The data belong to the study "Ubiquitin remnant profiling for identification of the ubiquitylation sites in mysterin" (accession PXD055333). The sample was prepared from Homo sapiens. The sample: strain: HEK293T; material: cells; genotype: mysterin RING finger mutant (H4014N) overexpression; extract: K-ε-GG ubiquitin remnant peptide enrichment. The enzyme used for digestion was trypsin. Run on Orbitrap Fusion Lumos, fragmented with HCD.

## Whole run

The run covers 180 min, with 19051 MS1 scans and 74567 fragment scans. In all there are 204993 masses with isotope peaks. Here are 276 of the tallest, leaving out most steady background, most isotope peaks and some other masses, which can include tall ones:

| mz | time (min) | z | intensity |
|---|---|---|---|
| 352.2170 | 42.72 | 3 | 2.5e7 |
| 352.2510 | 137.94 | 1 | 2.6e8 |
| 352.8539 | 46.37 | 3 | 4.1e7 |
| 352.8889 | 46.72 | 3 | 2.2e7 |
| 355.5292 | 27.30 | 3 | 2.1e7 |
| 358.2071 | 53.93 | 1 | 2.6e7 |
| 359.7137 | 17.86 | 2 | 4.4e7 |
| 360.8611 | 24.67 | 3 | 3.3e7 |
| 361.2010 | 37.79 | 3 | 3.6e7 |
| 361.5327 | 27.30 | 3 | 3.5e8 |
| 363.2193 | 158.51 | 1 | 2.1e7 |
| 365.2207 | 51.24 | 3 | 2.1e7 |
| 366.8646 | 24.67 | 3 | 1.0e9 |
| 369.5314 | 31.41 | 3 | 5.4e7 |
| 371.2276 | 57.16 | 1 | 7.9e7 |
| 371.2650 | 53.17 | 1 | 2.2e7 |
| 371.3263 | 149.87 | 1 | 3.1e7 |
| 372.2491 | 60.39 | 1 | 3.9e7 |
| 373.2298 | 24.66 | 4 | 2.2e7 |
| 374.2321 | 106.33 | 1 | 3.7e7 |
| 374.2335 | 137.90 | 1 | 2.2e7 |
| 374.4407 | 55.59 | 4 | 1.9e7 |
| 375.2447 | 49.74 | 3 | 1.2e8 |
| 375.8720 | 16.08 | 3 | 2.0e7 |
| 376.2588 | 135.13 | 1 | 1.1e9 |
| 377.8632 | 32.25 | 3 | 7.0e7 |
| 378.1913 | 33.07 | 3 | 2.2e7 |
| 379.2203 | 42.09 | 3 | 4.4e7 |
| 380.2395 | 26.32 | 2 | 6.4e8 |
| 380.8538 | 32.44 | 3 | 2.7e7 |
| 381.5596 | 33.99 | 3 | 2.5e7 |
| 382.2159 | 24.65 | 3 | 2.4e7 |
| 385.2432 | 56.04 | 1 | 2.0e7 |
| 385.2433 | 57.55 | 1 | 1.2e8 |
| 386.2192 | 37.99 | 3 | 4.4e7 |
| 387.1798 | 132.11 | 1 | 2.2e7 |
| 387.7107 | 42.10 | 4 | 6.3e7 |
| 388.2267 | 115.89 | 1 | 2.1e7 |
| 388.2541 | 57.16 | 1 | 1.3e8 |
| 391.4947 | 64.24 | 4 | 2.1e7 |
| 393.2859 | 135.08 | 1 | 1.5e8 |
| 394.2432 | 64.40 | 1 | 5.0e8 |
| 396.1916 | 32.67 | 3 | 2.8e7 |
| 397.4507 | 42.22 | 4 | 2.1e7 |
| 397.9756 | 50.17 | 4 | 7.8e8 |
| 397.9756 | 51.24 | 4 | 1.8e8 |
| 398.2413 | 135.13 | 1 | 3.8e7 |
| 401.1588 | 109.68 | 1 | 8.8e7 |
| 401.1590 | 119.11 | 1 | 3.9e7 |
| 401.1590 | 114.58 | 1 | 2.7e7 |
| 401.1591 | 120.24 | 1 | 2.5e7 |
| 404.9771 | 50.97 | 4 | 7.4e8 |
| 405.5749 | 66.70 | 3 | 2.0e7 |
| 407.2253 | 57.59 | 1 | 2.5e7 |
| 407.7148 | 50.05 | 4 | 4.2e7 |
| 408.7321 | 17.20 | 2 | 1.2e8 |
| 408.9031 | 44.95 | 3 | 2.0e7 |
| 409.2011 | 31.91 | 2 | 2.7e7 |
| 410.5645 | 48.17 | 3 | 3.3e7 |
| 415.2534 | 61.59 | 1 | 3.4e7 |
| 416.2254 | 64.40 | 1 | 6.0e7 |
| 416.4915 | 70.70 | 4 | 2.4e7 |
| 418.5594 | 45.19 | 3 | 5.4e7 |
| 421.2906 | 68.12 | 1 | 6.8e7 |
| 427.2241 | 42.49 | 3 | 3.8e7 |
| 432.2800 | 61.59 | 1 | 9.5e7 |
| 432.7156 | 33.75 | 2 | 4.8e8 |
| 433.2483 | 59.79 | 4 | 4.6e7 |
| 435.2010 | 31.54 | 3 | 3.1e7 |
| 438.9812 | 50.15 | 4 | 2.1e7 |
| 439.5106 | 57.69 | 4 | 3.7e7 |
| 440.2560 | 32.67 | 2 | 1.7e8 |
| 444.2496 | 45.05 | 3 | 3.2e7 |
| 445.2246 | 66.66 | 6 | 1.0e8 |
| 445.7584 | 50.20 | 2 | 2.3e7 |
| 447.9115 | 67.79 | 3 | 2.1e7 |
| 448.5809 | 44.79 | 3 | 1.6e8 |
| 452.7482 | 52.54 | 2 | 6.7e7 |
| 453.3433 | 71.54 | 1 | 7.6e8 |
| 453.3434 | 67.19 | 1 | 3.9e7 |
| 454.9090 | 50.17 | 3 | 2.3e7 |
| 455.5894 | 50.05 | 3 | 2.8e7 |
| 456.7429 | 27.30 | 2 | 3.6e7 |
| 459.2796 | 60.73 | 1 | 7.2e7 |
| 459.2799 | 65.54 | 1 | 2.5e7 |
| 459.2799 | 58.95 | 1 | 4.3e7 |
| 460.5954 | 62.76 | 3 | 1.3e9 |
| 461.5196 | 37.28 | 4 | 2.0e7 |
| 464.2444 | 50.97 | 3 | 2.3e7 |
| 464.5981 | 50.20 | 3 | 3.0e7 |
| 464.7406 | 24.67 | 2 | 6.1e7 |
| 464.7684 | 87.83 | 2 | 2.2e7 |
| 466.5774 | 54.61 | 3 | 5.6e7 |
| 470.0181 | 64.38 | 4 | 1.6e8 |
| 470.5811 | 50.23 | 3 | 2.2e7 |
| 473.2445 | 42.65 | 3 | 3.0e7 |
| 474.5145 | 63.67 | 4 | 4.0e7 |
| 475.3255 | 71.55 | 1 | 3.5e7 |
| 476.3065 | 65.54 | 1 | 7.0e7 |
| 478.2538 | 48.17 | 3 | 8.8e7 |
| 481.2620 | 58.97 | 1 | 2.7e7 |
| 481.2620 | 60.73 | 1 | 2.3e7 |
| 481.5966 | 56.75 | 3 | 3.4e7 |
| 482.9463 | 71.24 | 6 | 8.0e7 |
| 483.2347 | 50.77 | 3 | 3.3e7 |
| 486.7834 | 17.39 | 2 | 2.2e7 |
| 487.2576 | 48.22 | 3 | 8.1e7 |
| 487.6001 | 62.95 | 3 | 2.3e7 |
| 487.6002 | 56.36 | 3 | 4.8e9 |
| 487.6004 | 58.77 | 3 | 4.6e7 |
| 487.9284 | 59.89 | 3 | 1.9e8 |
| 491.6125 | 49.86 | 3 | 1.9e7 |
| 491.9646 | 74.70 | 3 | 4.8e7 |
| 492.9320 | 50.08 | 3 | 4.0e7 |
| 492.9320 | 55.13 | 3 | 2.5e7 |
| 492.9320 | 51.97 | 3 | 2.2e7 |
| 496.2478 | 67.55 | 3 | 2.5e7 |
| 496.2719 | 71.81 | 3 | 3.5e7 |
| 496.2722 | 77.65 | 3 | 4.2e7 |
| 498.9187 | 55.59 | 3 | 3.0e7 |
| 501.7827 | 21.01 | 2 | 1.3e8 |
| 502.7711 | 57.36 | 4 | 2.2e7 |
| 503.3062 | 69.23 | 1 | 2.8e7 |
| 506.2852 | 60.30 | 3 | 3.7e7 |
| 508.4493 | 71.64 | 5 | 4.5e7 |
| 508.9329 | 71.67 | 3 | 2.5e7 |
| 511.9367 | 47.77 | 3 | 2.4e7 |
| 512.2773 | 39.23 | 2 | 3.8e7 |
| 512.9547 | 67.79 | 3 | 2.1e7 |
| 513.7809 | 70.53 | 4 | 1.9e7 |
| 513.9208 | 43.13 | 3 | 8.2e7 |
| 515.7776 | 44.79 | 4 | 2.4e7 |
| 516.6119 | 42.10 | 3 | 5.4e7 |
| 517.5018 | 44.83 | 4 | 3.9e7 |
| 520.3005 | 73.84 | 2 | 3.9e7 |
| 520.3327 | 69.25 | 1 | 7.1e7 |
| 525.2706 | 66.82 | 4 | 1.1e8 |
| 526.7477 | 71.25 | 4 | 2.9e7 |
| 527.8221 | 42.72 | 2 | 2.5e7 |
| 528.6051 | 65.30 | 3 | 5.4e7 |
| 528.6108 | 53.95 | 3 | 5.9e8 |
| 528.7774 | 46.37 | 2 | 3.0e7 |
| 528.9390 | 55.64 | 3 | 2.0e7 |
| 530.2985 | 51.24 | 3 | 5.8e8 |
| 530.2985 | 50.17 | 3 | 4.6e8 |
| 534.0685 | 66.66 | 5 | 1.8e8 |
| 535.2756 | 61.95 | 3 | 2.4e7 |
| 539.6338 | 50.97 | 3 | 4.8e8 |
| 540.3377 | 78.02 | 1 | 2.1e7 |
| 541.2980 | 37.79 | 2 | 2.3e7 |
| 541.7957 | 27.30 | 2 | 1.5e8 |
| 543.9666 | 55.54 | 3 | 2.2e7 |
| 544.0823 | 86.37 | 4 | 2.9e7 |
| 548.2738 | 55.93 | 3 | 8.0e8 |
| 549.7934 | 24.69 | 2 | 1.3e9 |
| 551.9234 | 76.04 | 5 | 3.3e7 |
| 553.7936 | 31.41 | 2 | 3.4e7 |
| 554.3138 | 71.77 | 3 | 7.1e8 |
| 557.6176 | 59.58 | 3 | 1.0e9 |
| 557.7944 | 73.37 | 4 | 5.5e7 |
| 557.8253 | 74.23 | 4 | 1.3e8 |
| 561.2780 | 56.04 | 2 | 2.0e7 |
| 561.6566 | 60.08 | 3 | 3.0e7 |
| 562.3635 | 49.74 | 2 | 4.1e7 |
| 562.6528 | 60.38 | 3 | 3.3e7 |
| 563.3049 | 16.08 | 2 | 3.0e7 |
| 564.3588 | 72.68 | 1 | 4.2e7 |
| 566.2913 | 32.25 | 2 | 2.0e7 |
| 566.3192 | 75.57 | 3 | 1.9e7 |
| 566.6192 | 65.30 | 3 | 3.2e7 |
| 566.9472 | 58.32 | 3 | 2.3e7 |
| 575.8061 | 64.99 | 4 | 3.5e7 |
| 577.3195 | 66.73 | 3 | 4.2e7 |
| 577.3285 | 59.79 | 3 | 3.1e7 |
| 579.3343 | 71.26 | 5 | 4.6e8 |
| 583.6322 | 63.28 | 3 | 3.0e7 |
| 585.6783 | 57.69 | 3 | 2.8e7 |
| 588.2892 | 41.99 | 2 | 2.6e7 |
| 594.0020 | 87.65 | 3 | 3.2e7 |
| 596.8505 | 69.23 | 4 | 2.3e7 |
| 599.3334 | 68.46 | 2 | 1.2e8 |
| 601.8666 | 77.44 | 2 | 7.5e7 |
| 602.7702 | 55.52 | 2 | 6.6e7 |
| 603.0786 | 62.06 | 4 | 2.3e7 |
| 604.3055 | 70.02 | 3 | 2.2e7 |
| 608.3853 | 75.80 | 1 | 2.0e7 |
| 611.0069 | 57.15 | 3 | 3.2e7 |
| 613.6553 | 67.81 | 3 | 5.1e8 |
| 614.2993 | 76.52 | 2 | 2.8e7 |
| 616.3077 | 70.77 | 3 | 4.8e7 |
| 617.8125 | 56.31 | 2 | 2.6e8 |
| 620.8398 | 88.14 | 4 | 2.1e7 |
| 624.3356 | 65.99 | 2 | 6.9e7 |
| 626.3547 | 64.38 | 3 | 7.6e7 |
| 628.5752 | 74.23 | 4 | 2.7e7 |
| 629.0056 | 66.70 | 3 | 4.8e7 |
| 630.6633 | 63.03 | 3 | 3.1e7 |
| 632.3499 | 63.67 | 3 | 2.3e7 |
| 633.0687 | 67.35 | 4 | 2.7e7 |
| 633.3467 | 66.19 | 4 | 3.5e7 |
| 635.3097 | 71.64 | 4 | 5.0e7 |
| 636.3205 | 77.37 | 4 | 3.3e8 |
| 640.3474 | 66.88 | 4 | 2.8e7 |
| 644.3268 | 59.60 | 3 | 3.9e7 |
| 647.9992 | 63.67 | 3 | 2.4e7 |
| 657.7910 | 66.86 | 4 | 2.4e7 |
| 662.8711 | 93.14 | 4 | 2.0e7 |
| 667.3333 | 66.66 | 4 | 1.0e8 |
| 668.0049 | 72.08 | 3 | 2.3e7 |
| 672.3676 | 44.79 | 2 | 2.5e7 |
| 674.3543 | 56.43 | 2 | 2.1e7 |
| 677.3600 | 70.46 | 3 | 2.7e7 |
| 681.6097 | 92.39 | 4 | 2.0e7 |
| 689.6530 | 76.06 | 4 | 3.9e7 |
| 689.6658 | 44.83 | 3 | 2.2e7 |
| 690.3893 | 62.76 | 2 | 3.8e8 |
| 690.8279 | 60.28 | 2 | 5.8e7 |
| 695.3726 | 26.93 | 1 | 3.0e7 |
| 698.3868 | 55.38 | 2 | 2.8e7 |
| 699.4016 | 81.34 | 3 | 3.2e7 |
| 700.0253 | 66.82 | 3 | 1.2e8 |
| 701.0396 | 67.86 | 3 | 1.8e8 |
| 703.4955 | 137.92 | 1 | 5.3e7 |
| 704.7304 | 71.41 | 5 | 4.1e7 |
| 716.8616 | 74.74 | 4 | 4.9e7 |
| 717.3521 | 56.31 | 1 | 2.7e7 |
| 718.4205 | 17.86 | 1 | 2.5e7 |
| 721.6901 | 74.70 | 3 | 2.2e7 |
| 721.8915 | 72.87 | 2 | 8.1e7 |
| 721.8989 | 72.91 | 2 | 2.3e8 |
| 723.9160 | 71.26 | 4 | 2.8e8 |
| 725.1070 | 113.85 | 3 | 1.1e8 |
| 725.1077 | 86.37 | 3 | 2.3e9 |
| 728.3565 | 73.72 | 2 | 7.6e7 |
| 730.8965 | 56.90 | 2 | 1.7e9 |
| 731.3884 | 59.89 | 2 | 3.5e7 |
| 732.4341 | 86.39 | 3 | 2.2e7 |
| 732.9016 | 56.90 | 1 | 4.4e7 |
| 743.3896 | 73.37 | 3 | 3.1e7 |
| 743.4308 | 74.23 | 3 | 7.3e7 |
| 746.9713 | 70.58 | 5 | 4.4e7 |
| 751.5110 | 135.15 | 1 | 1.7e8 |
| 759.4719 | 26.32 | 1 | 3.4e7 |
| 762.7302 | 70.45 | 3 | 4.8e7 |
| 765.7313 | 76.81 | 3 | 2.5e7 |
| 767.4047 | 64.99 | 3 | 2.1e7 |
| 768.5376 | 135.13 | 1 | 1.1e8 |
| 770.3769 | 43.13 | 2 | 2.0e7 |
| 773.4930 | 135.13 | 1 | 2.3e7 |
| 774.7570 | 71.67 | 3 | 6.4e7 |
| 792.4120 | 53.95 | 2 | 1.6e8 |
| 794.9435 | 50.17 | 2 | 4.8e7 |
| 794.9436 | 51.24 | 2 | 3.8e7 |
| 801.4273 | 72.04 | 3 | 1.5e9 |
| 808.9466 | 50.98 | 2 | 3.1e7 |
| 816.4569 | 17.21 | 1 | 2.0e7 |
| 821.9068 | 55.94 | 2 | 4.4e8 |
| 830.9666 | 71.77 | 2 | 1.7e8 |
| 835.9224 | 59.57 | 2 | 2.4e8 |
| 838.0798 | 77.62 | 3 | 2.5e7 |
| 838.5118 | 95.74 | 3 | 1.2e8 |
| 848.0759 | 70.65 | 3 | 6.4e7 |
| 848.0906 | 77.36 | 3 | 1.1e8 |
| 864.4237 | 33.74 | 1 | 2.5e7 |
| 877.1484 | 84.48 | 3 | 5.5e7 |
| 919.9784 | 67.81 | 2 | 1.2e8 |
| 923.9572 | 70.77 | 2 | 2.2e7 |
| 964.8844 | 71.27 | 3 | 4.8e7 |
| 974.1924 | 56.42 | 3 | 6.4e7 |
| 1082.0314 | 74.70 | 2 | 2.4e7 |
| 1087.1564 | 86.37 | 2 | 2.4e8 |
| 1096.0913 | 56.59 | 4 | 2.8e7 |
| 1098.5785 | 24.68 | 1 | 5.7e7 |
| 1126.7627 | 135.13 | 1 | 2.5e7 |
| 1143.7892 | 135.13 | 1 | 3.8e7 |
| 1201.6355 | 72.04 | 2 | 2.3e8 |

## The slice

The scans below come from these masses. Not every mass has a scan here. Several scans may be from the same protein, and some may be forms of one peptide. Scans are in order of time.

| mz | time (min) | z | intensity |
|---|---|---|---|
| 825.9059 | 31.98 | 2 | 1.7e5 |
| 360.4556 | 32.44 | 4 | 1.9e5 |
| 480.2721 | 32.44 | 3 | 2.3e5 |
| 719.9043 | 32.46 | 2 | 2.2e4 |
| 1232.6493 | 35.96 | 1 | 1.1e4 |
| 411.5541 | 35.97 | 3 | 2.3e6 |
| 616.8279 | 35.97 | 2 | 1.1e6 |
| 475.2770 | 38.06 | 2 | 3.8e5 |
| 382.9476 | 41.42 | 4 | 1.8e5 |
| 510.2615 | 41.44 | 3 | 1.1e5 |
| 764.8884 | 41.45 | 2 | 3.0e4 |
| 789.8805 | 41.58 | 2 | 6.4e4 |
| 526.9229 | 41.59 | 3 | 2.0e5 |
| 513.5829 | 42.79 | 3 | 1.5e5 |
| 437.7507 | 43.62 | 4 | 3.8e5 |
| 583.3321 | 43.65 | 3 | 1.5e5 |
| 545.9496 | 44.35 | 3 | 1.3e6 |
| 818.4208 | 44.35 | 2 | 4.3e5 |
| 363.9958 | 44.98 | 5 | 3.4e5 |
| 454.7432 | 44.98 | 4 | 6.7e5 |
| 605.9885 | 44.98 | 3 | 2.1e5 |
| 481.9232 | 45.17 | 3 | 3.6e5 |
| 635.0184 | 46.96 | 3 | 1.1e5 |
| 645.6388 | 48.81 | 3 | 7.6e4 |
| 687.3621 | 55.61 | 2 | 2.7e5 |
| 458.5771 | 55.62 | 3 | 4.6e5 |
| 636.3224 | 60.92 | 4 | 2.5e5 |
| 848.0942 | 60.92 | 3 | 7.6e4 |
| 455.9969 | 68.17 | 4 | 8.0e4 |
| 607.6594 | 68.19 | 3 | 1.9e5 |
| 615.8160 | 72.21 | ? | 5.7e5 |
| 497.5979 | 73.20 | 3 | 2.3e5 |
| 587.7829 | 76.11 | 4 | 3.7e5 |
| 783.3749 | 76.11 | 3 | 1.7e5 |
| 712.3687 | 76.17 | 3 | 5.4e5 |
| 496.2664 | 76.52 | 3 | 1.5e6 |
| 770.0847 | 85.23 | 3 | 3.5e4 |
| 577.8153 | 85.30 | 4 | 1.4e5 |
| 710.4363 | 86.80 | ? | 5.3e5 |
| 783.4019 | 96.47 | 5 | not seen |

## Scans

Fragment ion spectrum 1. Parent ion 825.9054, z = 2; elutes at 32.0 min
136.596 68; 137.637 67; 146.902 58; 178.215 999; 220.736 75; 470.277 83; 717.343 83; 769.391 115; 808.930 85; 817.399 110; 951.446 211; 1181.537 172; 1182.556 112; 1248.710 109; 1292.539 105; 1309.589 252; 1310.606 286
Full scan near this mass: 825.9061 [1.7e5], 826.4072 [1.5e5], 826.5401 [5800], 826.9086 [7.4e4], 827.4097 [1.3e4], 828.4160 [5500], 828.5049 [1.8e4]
Possible identities:
1. K[GG]VQTESSTGSVGSNR (prob. 60%)
Marked peaks: y10+ (951.45), y12+ (1181.54), y13+ (1309.59), b3+ (470.28), b6-H2O+ (769.39), p-NH3++ (817.40)

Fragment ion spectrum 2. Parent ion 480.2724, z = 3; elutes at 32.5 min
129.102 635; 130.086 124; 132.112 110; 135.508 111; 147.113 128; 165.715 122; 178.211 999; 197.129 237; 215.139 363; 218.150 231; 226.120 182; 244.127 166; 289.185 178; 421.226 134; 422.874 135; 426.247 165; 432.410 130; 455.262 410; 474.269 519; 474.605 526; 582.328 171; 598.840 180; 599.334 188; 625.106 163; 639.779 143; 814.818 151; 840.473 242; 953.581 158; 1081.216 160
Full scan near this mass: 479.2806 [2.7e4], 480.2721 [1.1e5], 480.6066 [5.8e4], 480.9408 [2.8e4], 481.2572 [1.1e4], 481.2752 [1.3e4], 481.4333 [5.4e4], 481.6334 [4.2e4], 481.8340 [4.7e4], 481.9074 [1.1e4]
Possible identities:
1. ELDKITAK[GG]HAAK (prob. 99%)
Marked peaks: y1+ (147.11), y2+ (218.15), y3+ (289.19), y4+ (426.25), y7+ (840.47), y10++ (598.84), b5+ (599.33), y1-H2O+ (129.10), y1-NH3+ (130.09), a2+ (215.14), p-H2O+++ (474.27), p-NH3+++ (474.61)

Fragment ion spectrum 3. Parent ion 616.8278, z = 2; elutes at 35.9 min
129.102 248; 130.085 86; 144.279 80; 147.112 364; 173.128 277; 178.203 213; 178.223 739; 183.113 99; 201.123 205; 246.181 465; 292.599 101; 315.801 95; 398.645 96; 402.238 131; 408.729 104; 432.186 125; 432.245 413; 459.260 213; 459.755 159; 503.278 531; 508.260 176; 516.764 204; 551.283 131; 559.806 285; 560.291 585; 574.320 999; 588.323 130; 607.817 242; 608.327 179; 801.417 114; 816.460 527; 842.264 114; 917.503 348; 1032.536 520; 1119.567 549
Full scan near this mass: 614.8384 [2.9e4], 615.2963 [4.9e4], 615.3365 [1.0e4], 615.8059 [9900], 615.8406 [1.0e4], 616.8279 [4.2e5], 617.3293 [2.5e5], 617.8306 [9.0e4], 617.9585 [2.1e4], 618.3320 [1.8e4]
Possible identities:
1. LSDTK[GG]AAGEVK (prob. 99%)
Marked peaks: y1+ (147.11), y2+ (246.18), y4+ (432.25), y5+ (503.28), y6+ (574.32), y7+ (816.46), y7++ (408.73), y8+ (917.50), y8++ (459.26), y9+ (1032.54), y9++ (516.76), y10+ (1119.57), y10++ (560.29), b2+ (201.12), b7+ (801.42), y1-H2O+ (129.10), y1-NH3+ (130.09), y9-NH3++ (508.26), y10-H2O++ (551.28), b2-H2O+ (183.11), a2+ (173.13), p-H2O++ (607.82)

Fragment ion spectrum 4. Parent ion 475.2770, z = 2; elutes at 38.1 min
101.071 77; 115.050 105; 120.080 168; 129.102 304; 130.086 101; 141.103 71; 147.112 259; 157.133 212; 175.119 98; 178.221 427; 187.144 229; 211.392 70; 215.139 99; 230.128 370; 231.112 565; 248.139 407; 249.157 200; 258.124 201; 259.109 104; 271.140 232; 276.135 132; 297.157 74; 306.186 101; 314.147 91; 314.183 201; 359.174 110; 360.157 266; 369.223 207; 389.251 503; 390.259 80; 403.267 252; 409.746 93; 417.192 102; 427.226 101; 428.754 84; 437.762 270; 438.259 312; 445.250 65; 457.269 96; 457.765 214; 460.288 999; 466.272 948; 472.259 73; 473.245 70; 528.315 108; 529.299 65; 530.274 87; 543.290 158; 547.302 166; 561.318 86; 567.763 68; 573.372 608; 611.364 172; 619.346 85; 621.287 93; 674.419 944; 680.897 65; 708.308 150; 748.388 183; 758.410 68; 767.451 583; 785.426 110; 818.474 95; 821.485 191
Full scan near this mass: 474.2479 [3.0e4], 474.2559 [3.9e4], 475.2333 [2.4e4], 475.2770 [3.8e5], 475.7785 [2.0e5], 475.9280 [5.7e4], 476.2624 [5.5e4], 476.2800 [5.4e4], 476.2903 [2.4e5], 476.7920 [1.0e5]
Possible identities:
1. QFTLAK[GG]K (prob. 99%)
Marked peaks: y1+ (147.11), y2+ (389.25), y3+ (460.29), y4+ (573.37), y5+ (674.42), y6+ (821.49), b2+ (276.14), y1-H2O+ (129.10), y1-NH3+ (130.09), b2-H2O+ (258.12), b2-NH3+ (259.11), b3-H2O+ (359.17), b3-NH3+ (360.16), b4-H2O+ (472.26), b5-H2O+ (543.29), b6-H2O+ (785.43), a1+ (101.07), a2+ (248.14), p-H2O++ (466.27), int(TL-CO) (187.14), int(TL) (215.14), int(AK[GG]) (314.18), int(TLAK[GG]) (528.32), F immonium (120.08)

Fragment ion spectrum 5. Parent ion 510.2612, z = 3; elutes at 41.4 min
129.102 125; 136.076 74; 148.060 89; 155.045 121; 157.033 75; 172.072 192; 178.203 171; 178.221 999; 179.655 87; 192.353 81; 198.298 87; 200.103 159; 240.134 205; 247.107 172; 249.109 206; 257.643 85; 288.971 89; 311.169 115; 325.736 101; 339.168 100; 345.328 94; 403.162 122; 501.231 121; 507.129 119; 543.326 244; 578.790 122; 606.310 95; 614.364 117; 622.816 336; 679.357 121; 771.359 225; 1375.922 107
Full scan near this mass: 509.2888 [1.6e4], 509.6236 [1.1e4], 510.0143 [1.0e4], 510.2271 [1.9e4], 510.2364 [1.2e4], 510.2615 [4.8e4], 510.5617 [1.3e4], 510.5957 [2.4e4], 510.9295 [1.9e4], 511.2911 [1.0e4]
Possible identities:
1. GNIAQMYHAPGK[GG]K (prob. 85%)
Marked peaks: y4+ (543.33), y5+ (614.36), y10++ (622.82), y11++ (679.36), b2+ (172.07), y1-H2O+ (129.10), y9-NH3++ (578.79), b2-NH3+ (155.05), b4-NH3+ (339.17), Y immonium (136.08)

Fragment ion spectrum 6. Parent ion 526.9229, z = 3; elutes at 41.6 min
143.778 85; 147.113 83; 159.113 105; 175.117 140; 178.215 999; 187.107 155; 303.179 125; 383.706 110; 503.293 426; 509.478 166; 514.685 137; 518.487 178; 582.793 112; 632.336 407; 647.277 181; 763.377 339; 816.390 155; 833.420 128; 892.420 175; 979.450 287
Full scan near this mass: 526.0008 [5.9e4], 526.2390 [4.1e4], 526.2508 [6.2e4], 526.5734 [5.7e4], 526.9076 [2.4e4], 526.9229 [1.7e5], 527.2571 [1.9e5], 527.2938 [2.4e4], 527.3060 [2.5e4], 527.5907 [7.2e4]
Possible identities:
1. VSGNK[GG]SEMESLQR (prob. 99%)
Marked peaks: y1+ (175.12), y2+ (303.18), y4+ (503.29), y5+ (632.34), y6+ (763.38), y7+ (892.42), y8+ (979.45), b2+ (187.11), b7+ (816.39), a2+ (159.11)

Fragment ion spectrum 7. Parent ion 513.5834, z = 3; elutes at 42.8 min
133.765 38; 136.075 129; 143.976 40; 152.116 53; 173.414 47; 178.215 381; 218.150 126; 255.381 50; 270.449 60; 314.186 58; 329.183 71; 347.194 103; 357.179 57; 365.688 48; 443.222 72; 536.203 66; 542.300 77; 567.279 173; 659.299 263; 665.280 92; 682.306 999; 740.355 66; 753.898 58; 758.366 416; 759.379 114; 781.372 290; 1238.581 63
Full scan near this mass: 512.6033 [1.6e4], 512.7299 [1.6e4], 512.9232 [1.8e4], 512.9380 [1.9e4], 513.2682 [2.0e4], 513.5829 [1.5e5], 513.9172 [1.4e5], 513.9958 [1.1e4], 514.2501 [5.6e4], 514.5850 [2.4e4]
Possible identities: none found

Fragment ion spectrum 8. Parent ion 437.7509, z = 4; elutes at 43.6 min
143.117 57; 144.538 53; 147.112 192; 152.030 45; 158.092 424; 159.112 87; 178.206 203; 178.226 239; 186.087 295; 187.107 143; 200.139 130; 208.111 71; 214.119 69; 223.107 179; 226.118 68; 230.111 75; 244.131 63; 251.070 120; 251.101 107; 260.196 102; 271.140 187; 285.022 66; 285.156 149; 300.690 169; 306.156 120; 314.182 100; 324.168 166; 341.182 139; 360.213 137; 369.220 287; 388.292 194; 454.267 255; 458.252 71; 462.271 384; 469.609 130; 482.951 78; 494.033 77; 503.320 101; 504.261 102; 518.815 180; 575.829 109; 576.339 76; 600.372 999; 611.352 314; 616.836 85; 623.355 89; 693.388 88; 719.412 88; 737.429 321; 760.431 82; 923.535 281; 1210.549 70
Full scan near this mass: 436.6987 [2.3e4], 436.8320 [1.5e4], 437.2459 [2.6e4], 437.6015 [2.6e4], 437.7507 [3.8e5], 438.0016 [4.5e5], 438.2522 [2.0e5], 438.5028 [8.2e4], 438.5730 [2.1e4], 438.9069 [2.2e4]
Possible identities:
1. NAVK[GG]ANISVHPDKLK (prob. 99%)
Marked peaks: y1+ (147.11), y2+ (260.20), y3+ (388.29), y4+ (503.32), y5+ (600.37), y5++ (300.69), y6+ (737.43), y6++ (369.22), y8+ (923.54), y8++ (462.27), y9++ (518.82), y10++ (575.83), y11++ (611.35), b2+ (186.09), b3+ (285.16), y6-H2O+ (719.41), y6-H2O++ (360.21), a2+ (158.09), int(SV-CO) (159.11), int(SV) (187.11), int(DK) (244.13), int(SVH-H2O) (306.16), int(K[GG]A) (314.18), int(SVH) (324.17), int(PDK) (341.18), int(PDKL) (454.27)

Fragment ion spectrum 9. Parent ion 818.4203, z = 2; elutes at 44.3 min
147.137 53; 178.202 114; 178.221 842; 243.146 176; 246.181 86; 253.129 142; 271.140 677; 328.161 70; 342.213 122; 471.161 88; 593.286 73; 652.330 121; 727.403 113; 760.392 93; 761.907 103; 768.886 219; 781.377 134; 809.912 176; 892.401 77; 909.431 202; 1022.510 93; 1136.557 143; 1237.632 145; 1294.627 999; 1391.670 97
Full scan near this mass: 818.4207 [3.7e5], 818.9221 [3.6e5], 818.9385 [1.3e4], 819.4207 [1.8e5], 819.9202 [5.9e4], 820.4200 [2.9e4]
Possible identities:
1. VK[GG]GTNIQENEYVK (prob. 99%)
Marked peaks: y2+ (246.18), y5+ (652.33), y6+ (781.38), y7+ (909.43), y8+ (1022.51), y9+ (1136.56), y11+ (1294.63), y12++ (768.89), b2+ (342.21), b6+ (727.40), y7-NH3+ (892.40), p-NH3++ (809.91)

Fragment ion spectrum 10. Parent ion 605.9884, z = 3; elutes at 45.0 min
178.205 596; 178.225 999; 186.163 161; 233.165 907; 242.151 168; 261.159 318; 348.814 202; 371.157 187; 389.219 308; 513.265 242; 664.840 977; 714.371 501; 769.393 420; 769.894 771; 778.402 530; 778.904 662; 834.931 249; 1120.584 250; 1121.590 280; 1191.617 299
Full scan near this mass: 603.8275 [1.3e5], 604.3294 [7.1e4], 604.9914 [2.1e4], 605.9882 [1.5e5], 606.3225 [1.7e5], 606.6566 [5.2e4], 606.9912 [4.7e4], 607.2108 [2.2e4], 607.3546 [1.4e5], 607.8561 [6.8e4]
Possible identities:
1. FLQVHASSGHK[GG]YSLK (prob. 90%)
Marked peaks: y9+ (1120.58), y10+ (1191.62), y11++ (664.84), y12++ (714.37), y13++ (778.40), y14++ (834.93), b2+ (261.16), b3+ (389.22), y13-H2O++ (769.39), y13-NH3++ (769.89), a2+ (233.17), int(LQ) (242.15), y13++ iso1 (778.90), y9+ iso1 (1121.59)

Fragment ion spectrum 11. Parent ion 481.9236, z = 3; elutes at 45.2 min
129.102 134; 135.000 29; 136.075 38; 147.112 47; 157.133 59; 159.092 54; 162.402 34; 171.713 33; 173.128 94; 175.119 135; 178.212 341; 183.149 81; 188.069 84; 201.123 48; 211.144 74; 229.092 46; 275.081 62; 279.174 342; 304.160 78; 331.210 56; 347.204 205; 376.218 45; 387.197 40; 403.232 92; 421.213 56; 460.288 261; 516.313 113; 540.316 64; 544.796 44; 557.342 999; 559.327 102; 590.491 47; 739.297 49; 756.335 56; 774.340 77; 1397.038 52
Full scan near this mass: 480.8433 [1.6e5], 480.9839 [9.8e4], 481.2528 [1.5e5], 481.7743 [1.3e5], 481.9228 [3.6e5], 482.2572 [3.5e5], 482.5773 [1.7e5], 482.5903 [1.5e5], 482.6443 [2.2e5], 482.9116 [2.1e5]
Possible identities:
1. NNK[GG]SDTLPLATR (prob. 99%)
Marked peaks: y1+ (175.12), y3+ (347.20), y4+ (460.29), y5+ (557.34), y5++ (279.17), b2+ (229.09), b6+ (774.34), y5-NH3+ (540.32), b6-H2O+ (756.34), int(LP-CO) (183.15), int(LP) (211.14)

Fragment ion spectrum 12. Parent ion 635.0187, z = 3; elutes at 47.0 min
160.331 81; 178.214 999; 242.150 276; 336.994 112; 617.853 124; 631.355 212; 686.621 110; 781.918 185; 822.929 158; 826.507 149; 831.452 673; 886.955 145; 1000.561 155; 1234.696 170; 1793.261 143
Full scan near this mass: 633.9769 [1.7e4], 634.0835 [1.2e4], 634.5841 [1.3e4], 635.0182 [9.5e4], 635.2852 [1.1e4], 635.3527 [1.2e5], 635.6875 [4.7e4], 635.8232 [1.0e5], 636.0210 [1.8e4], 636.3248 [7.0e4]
Possible identities:
1. LQVEQAPHSSPGAK[GG]LVK (prob. 80%)
2. LQVEQAPHSSPGAKLVK[GG] (prob. 10%)
Marked peaks (top candidate): y7+ (826.51), y9+ (1000.56), y11+ (1234.70), y11++ (617.85), y14++ (781.92), y15++ (831.45), b2+ (242.15), y15-NH3++ (822.93), y16-NH3++ (886.96)

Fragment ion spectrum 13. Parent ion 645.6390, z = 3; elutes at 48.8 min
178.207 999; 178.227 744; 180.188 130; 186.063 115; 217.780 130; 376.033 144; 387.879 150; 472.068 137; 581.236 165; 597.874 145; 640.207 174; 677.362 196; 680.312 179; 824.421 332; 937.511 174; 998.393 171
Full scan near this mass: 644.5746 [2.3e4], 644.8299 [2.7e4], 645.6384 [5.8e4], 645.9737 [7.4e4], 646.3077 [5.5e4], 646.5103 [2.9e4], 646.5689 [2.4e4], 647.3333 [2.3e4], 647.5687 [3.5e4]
Possible identities:
1. AHDGAEVC[Carbamidomethyl]SAIFSK[GG]NSK (prob. 85%)
Marked peaks: y5+ (677.36), y6+ (824.42), y7+ (937.51), b6+ (581.24), b7+ (680.31), b10+ (998.39)

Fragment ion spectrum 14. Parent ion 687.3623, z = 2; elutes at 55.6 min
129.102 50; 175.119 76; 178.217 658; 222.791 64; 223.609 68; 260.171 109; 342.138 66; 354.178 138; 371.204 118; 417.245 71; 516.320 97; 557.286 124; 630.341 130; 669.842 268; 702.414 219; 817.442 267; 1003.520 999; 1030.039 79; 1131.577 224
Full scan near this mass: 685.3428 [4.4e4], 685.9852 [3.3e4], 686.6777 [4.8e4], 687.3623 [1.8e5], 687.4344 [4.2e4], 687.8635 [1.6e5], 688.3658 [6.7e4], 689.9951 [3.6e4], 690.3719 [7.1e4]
Possible identities:
1. K[GG]QWDSVVLER (prob. 99%)
Marked peaks: y1+ (175.12), y3+ (417.25), y6+ (702.41), y7+ (817.44), y8+ (1003.52), y9+ (1131.58), b2+ (371.20), b3+ (557.29), b2-NH3+ (354.18)

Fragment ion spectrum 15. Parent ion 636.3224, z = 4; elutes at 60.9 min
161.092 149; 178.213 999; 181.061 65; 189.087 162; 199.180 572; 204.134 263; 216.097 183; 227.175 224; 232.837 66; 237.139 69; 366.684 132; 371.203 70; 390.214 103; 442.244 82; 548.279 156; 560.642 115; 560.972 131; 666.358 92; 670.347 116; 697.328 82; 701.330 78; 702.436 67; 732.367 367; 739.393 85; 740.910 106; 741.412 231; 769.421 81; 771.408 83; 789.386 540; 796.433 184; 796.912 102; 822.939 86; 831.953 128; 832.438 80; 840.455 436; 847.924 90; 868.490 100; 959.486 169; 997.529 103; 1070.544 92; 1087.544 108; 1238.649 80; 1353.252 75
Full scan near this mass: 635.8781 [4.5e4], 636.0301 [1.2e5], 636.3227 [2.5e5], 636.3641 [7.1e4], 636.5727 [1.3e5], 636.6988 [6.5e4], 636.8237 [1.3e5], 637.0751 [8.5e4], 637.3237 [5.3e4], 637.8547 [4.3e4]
Possible identities:
1. TSSQLVTMHDLK[GG]QGLGPSGTSGAR (prob. 90%)
Marked peaks: y4+ (390.21), y6+ (548.28), y8+ (732.37), y8++ (366.68), y9+ (789.39), y11+ (959.49), y12+ (1087.54), y16++ (847.92), b2+ (189.09), a2+ (161.09), int(SGA) (216.10)

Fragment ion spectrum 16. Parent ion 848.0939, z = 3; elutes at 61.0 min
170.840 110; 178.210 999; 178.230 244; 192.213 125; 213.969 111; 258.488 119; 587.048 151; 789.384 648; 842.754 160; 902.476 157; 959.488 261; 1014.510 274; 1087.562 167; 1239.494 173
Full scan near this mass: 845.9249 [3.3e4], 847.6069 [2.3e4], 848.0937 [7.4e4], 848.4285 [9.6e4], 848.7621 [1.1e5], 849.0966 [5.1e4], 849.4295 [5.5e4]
Same neutral mass as scan 15, in a different charge state and at about the same time. The peaks in common include scan 15's y9+, y11+ and y12+.
Possible identities:
1. TSSQLVTMHDLK[GG]QGLGPSGTSGAR (prob. 60%)
Marked peaks: y9+ (789.38), y10+ (902.48), y11+ (959.49), y12+ (1087.56)

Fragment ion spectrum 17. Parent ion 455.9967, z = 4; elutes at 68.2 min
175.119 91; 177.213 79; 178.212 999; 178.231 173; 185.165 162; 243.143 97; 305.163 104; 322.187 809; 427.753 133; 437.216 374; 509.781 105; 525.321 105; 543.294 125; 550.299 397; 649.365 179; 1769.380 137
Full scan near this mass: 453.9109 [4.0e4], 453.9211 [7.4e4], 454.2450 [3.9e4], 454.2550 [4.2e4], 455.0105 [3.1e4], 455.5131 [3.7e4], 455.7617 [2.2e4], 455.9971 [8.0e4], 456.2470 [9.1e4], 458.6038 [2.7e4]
Possible identities:
1. KNPDAK[GG]IYQVLDFR (prob. 70%)
2. K[GG]NPDAKIYQVLDFR (prob. 15%)
Marked peaks (top candidate): y1+ (175.12), y2+ (322.19), y3+ (437.22), y4+ (550.30), y5+ (649.37), b2+ (243.14), y2-NH3+ (305.16)

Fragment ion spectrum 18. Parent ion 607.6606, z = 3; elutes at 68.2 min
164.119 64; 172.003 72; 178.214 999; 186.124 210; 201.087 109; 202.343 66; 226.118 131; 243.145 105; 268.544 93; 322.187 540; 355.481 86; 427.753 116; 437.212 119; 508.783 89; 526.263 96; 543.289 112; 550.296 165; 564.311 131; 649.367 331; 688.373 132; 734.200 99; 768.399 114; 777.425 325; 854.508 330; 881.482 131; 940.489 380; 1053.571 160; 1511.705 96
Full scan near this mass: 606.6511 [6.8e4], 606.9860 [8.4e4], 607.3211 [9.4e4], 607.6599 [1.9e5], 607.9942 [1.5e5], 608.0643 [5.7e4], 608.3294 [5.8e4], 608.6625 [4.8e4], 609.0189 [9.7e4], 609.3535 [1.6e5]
Possible identities:
1. KNPDAK[GG]IYQVLDFR (prob. 99%)
Marked peaks: y2+ (322.19), y3+ (437.21), y4+ (550.30), y5+ (649.37), y6+ (777.43), y7+ (940.49), y8+ (1053.57), b2+ (243.15), b5+ (526.26), b6+ (768.40), b7+ (881.48), b2-NH3+ (226.12)

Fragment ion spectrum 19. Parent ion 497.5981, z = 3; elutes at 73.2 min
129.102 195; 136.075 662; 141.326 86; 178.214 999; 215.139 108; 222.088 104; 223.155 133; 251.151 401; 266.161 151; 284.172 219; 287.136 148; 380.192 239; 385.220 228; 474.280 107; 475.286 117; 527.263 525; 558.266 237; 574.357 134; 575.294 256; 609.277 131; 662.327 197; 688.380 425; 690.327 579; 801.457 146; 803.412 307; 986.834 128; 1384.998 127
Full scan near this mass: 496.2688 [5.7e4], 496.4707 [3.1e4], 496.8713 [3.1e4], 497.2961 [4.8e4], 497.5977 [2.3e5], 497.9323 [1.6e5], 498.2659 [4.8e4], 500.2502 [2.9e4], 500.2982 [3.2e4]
Possible identities:
1. HLEFYLLW[Trp->Kynurenin]THK (prob. 90%)
Marked peaks: y2+ (284.17), y3+ (385.22), y4+ (575.29), y5+ (688.38), y6+ (801.46), b2+ (251.15), b3+ (380.19), b4+ (527.26), b5+ (690.33), b6+ (803.41), y1-H2O+ (129.10), y2-H2O+ (266.16), y4-NH3+ (558.27), a2+ (223.16), a5+ (662.33), Y immonium (136.08)

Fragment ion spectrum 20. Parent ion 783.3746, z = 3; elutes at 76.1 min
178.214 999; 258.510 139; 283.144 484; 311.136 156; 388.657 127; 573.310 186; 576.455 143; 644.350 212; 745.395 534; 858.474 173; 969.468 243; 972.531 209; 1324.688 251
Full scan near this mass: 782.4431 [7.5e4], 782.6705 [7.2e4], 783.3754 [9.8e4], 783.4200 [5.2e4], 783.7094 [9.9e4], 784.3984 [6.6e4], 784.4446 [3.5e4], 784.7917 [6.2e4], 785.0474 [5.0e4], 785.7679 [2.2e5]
Possible identities:
1. YFFNK[GG]EGDFNNLTAAAFHK (prob. 90%)
Marked peaks: y5+ (573.31), y6+ (644.35), y7+ (745.40), y8+ (858.47), y9+ (972.53), b2+ (311.14), a2+ (283.14)

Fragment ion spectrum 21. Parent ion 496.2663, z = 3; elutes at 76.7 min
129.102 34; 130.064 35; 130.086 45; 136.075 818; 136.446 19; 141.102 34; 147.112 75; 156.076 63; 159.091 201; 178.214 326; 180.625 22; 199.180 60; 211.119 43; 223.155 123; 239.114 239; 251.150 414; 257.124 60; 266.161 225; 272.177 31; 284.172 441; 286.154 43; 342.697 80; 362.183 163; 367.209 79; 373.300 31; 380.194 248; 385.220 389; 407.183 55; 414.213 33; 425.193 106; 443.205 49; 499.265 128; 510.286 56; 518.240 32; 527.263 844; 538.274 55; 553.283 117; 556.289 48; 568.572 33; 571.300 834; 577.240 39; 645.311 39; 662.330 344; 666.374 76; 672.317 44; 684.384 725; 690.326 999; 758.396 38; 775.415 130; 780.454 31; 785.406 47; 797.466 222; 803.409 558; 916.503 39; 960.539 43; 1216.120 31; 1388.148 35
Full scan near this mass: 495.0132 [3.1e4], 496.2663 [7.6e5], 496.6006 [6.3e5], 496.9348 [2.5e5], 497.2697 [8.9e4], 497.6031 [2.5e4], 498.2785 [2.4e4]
Relative to scan 19, the neutral mass is about 4.00 Da lighter. The peaks in common include that scan's b2+, b3+, b4+, b5+, b6+, y2+ and y3+. Shifted by that mass: that scan's y4+ to 571.30, y5+ to 684.38, y6+ to 797.47.
Possible identities:
1. HLEFYLLWTHK (prob. 99%)
Marked peaks: y1+ (147.11), y2+ (284.17), y3+ (385.22), y4+ (571.30), y4++ (286.15), y5+ (684.38), y5++ (342.70), y6+ (797.47), y7+ (960.54), b2+ (251.15), b3+ (380.19), b4+ (527.26), b5+ (690.33), b6+ (803.41), b7+ (916.50), y1-H2O+ (129.10), y1-NH3+ (130.09), y2-H2O+ (266.16), y3-H2O+ (367.21), y4-H2O+ (553.28), y5-H2O+ (666.37), b3-H2O+ (362.18), b5-H2O+ (672.32), b6-H2O+ (785.41), a2+ (223.16), a4+ (499.27), a5+ (662.33), a6+ (775.42), int(TH-CO) (211.12), int(TH) (239.11), int(WTH-H2O) (407.18), int(WTH) (425.19), int(LWTH) (538.27), Y immonium (136.08), W immonium (159.09)

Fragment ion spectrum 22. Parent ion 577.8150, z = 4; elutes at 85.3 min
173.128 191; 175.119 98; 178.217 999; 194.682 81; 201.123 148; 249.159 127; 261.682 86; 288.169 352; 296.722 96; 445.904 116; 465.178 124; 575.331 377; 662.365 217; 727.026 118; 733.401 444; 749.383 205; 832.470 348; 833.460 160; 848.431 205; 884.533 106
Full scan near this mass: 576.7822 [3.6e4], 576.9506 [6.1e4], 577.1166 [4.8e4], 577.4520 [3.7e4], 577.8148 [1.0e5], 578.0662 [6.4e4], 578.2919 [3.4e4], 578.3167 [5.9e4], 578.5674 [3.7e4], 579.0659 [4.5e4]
Possible identities:
1. HIHFDVVK[GG]C[Carbamidomethyl]ILVASPGFVR (prob. 90%)
Marked peaks: y1+ (175.12), y5+ (575.33), y5++ (288.17), y6+ (662.37), y7+ (733.40), y8+ (832.47), b6+ (749.38)

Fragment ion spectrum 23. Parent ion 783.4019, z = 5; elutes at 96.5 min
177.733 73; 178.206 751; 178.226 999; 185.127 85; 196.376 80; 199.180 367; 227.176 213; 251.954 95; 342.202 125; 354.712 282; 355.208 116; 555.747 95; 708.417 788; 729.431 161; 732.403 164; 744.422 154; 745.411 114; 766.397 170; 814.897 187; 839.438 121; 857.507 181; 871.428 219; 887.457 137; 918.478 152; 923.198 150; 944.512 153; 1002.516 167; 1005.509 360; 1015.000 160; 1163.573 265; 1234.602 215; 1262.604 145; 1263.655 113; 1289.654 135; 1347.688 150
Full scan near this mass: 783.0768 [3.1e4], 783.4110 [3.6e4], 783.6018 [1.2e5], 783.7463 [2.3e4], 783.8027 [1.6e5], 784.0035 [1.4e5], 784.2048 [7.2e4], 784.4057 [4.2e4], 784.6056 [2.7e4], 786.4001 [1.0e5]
Possible identities:
1. LLDVLSGHEGPISGLC[Carbamidomethyl]FNPMK[GG]SVLASASWDK[GG]TVR (prob. 30%)
Marked peaks: y5+ (732.40), y6+ (918.48), y7+ (1005.51), y9+ (1163.57), y10+ (1234.60), y11+ (1347.69), y16++ (1002.52), b2+ (227.18), b3+ (342.20), a2+ (199.18)

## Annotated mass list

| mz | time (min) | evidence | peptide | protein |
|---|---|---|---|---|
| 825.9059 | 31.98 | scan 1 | K[GG]VQTESSTGSVGSNR (uncertain) | PELO, if the peptide is right |
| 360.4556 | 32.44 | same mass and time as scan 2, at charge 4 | ELDKITAK[GG]HAAK | PWP2 |
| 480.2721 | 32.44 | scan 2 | ELDKITAK[GG]HAAK | PWP2 |
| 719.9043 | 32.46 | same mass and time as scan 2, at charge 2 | ELDKITAK[GG]HAAK | PWP2 |
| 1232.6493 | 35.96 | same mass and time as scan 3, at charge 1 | LSDTK[GG]AAGEVK | PELO |
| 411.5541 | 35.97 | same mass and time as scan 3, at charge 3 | LSDTK[GG]AAGEVK | PELO |
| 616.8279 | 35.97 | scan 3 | LSDTK[GG]AAGEVK | PELO |
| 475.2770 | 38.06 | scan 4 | QFTLAK[GG]K | PELO |
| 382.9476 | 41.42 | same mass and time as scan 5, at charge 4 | GNIAQMYHAPGK[GG]K | PWP2 |
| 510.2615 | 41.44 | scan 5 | GNIAQMYHAPGK[GG]K | PWP2 |
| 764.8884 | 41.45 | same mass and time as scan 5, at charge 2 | GNIAQMYHAPGK[GG]K | PWP2 |
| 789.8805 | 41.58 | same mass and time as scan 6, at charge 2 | VSGNK[GG]SEMESLQR | ARHGAP35 |
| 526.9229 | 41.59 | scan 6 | VSGNK[GG]SEMESLQR | ARHGAP35 |
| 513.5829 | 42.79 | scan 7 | unknown | - |
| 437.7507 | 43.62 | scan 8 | NAVK[GG]ANISVHPDKLK | GTF3C5 |
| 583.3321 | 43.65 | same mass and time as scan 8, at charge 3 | NAVK[GG]ANISVHPDKLK | GTF3C5 |
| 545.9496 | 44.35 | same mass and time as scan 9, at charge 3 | VK[GG]GTNIQENEYVK | PELO |
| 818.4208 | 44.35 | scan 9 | VK[GG]GTNIQENEYVK | PELO |
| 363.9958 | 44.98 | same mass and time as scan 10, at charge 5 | FLQVHASSGHK[GG]YSLK | PELO |
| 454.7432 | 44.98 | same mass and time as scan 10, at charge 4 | FLQVHASSGHK[GG]YSLK | PELO |
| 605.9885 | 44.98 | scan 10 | FLQVHASSGHK[GG]YSLK | PELO |
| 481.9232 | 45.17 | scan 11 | NNK[GG]SDTLPLATR | PWP2 |
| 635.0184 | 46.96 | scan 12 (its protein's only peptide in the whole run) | LQVEQAPHSSPGAK[GG]LVK (site uncertain) | HDDC3 (rests on one peptide) |
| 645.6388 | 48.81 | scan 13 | AHDGAEVC[Carbamidomethyl]SAIFSK[GG]NSK | CSTF1 |
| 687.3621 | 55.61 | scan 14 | K[GG]QWDSVVLER | PELO |
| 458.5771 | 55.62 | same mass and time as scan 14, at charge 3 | K[GG]QWDSVVLER | PELO |
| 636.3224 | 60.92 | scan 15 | TSSQLVTMHDLK[GG]QGLGPSGTSGAR | GTF3C5 |
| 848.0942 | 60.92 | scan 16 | TSSQLVTMHDLK[GG]QGLGPSGTSGAR (uncertain) | GTF3C5, if the peptide is right |
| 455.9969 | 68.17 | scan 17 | KNPDAK[GG]IYQVLDFR (site uncertain) | GTF3C5 |
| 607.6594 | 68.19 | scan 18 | KNPDAK[GG]IYQVLDFR | GTF3C5 |
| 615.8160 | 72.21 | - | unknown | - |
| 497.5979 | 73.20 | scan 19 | HLEFYLLW[Trp->Kynurenin]THK | PWP2 |
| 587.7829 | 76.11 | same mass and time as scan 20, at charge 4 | YFFNK[GG]EGDFNNLTAAAFHK | PWP2 |
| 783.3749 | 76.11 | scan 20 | YFFNK[GG]EGDFNNLTAAAFHK | PWP2 |
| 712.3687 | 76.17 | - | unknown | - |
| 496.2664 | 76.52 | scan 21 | HLEFYLLWTHK | PWP2 |
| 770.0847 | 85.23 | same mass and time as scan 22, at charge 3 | HIHFDVVK[GG]C[Carbamidomethyl]ILVASPGFVR | PELO |
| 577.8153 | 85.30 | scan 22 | HIHFDVVK[GG]C[Carbamidomethyl]ILVASPGFVR | PELO |
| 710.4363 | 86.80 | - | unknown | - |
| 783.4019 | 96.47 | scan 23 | LLDVLSGHEGPISGLC[Carbamidomethyl]FNPMK[GG]SVLASASWDK[GG]TVR (only a guess) | PWP2, if the peptide is right |

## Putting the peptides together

- Scans 2, 5, 11, 19, 20 and 21: 5 peptides of Periodic tryptophan protein 2 homolog (PWP2, Q15269). These scans cover residues 44-55, 116-128, 280-298, 593-604 and 815-825 of its 919 residues. Scan 23 may belong here too.
- Scans 3, 4, 9, 10, 14 and 22: 6 peptides of Protein pelota homolog (PELO, Q9BRX2). These scans cover residues 83-95, 109-124, 196-214, 240-254 and 266-276 of its 385 residues. Scan 1 may belong here too.
- Scans 8, 15, 17 and 18: 3 peptides of General transcription factor 3C polypeptide 5 (GTF3C5, Q9Y5Q8). These scans cover residues 267-281, 309-322 and 356-379 of its 519 residues. Scan 16 may belong here too.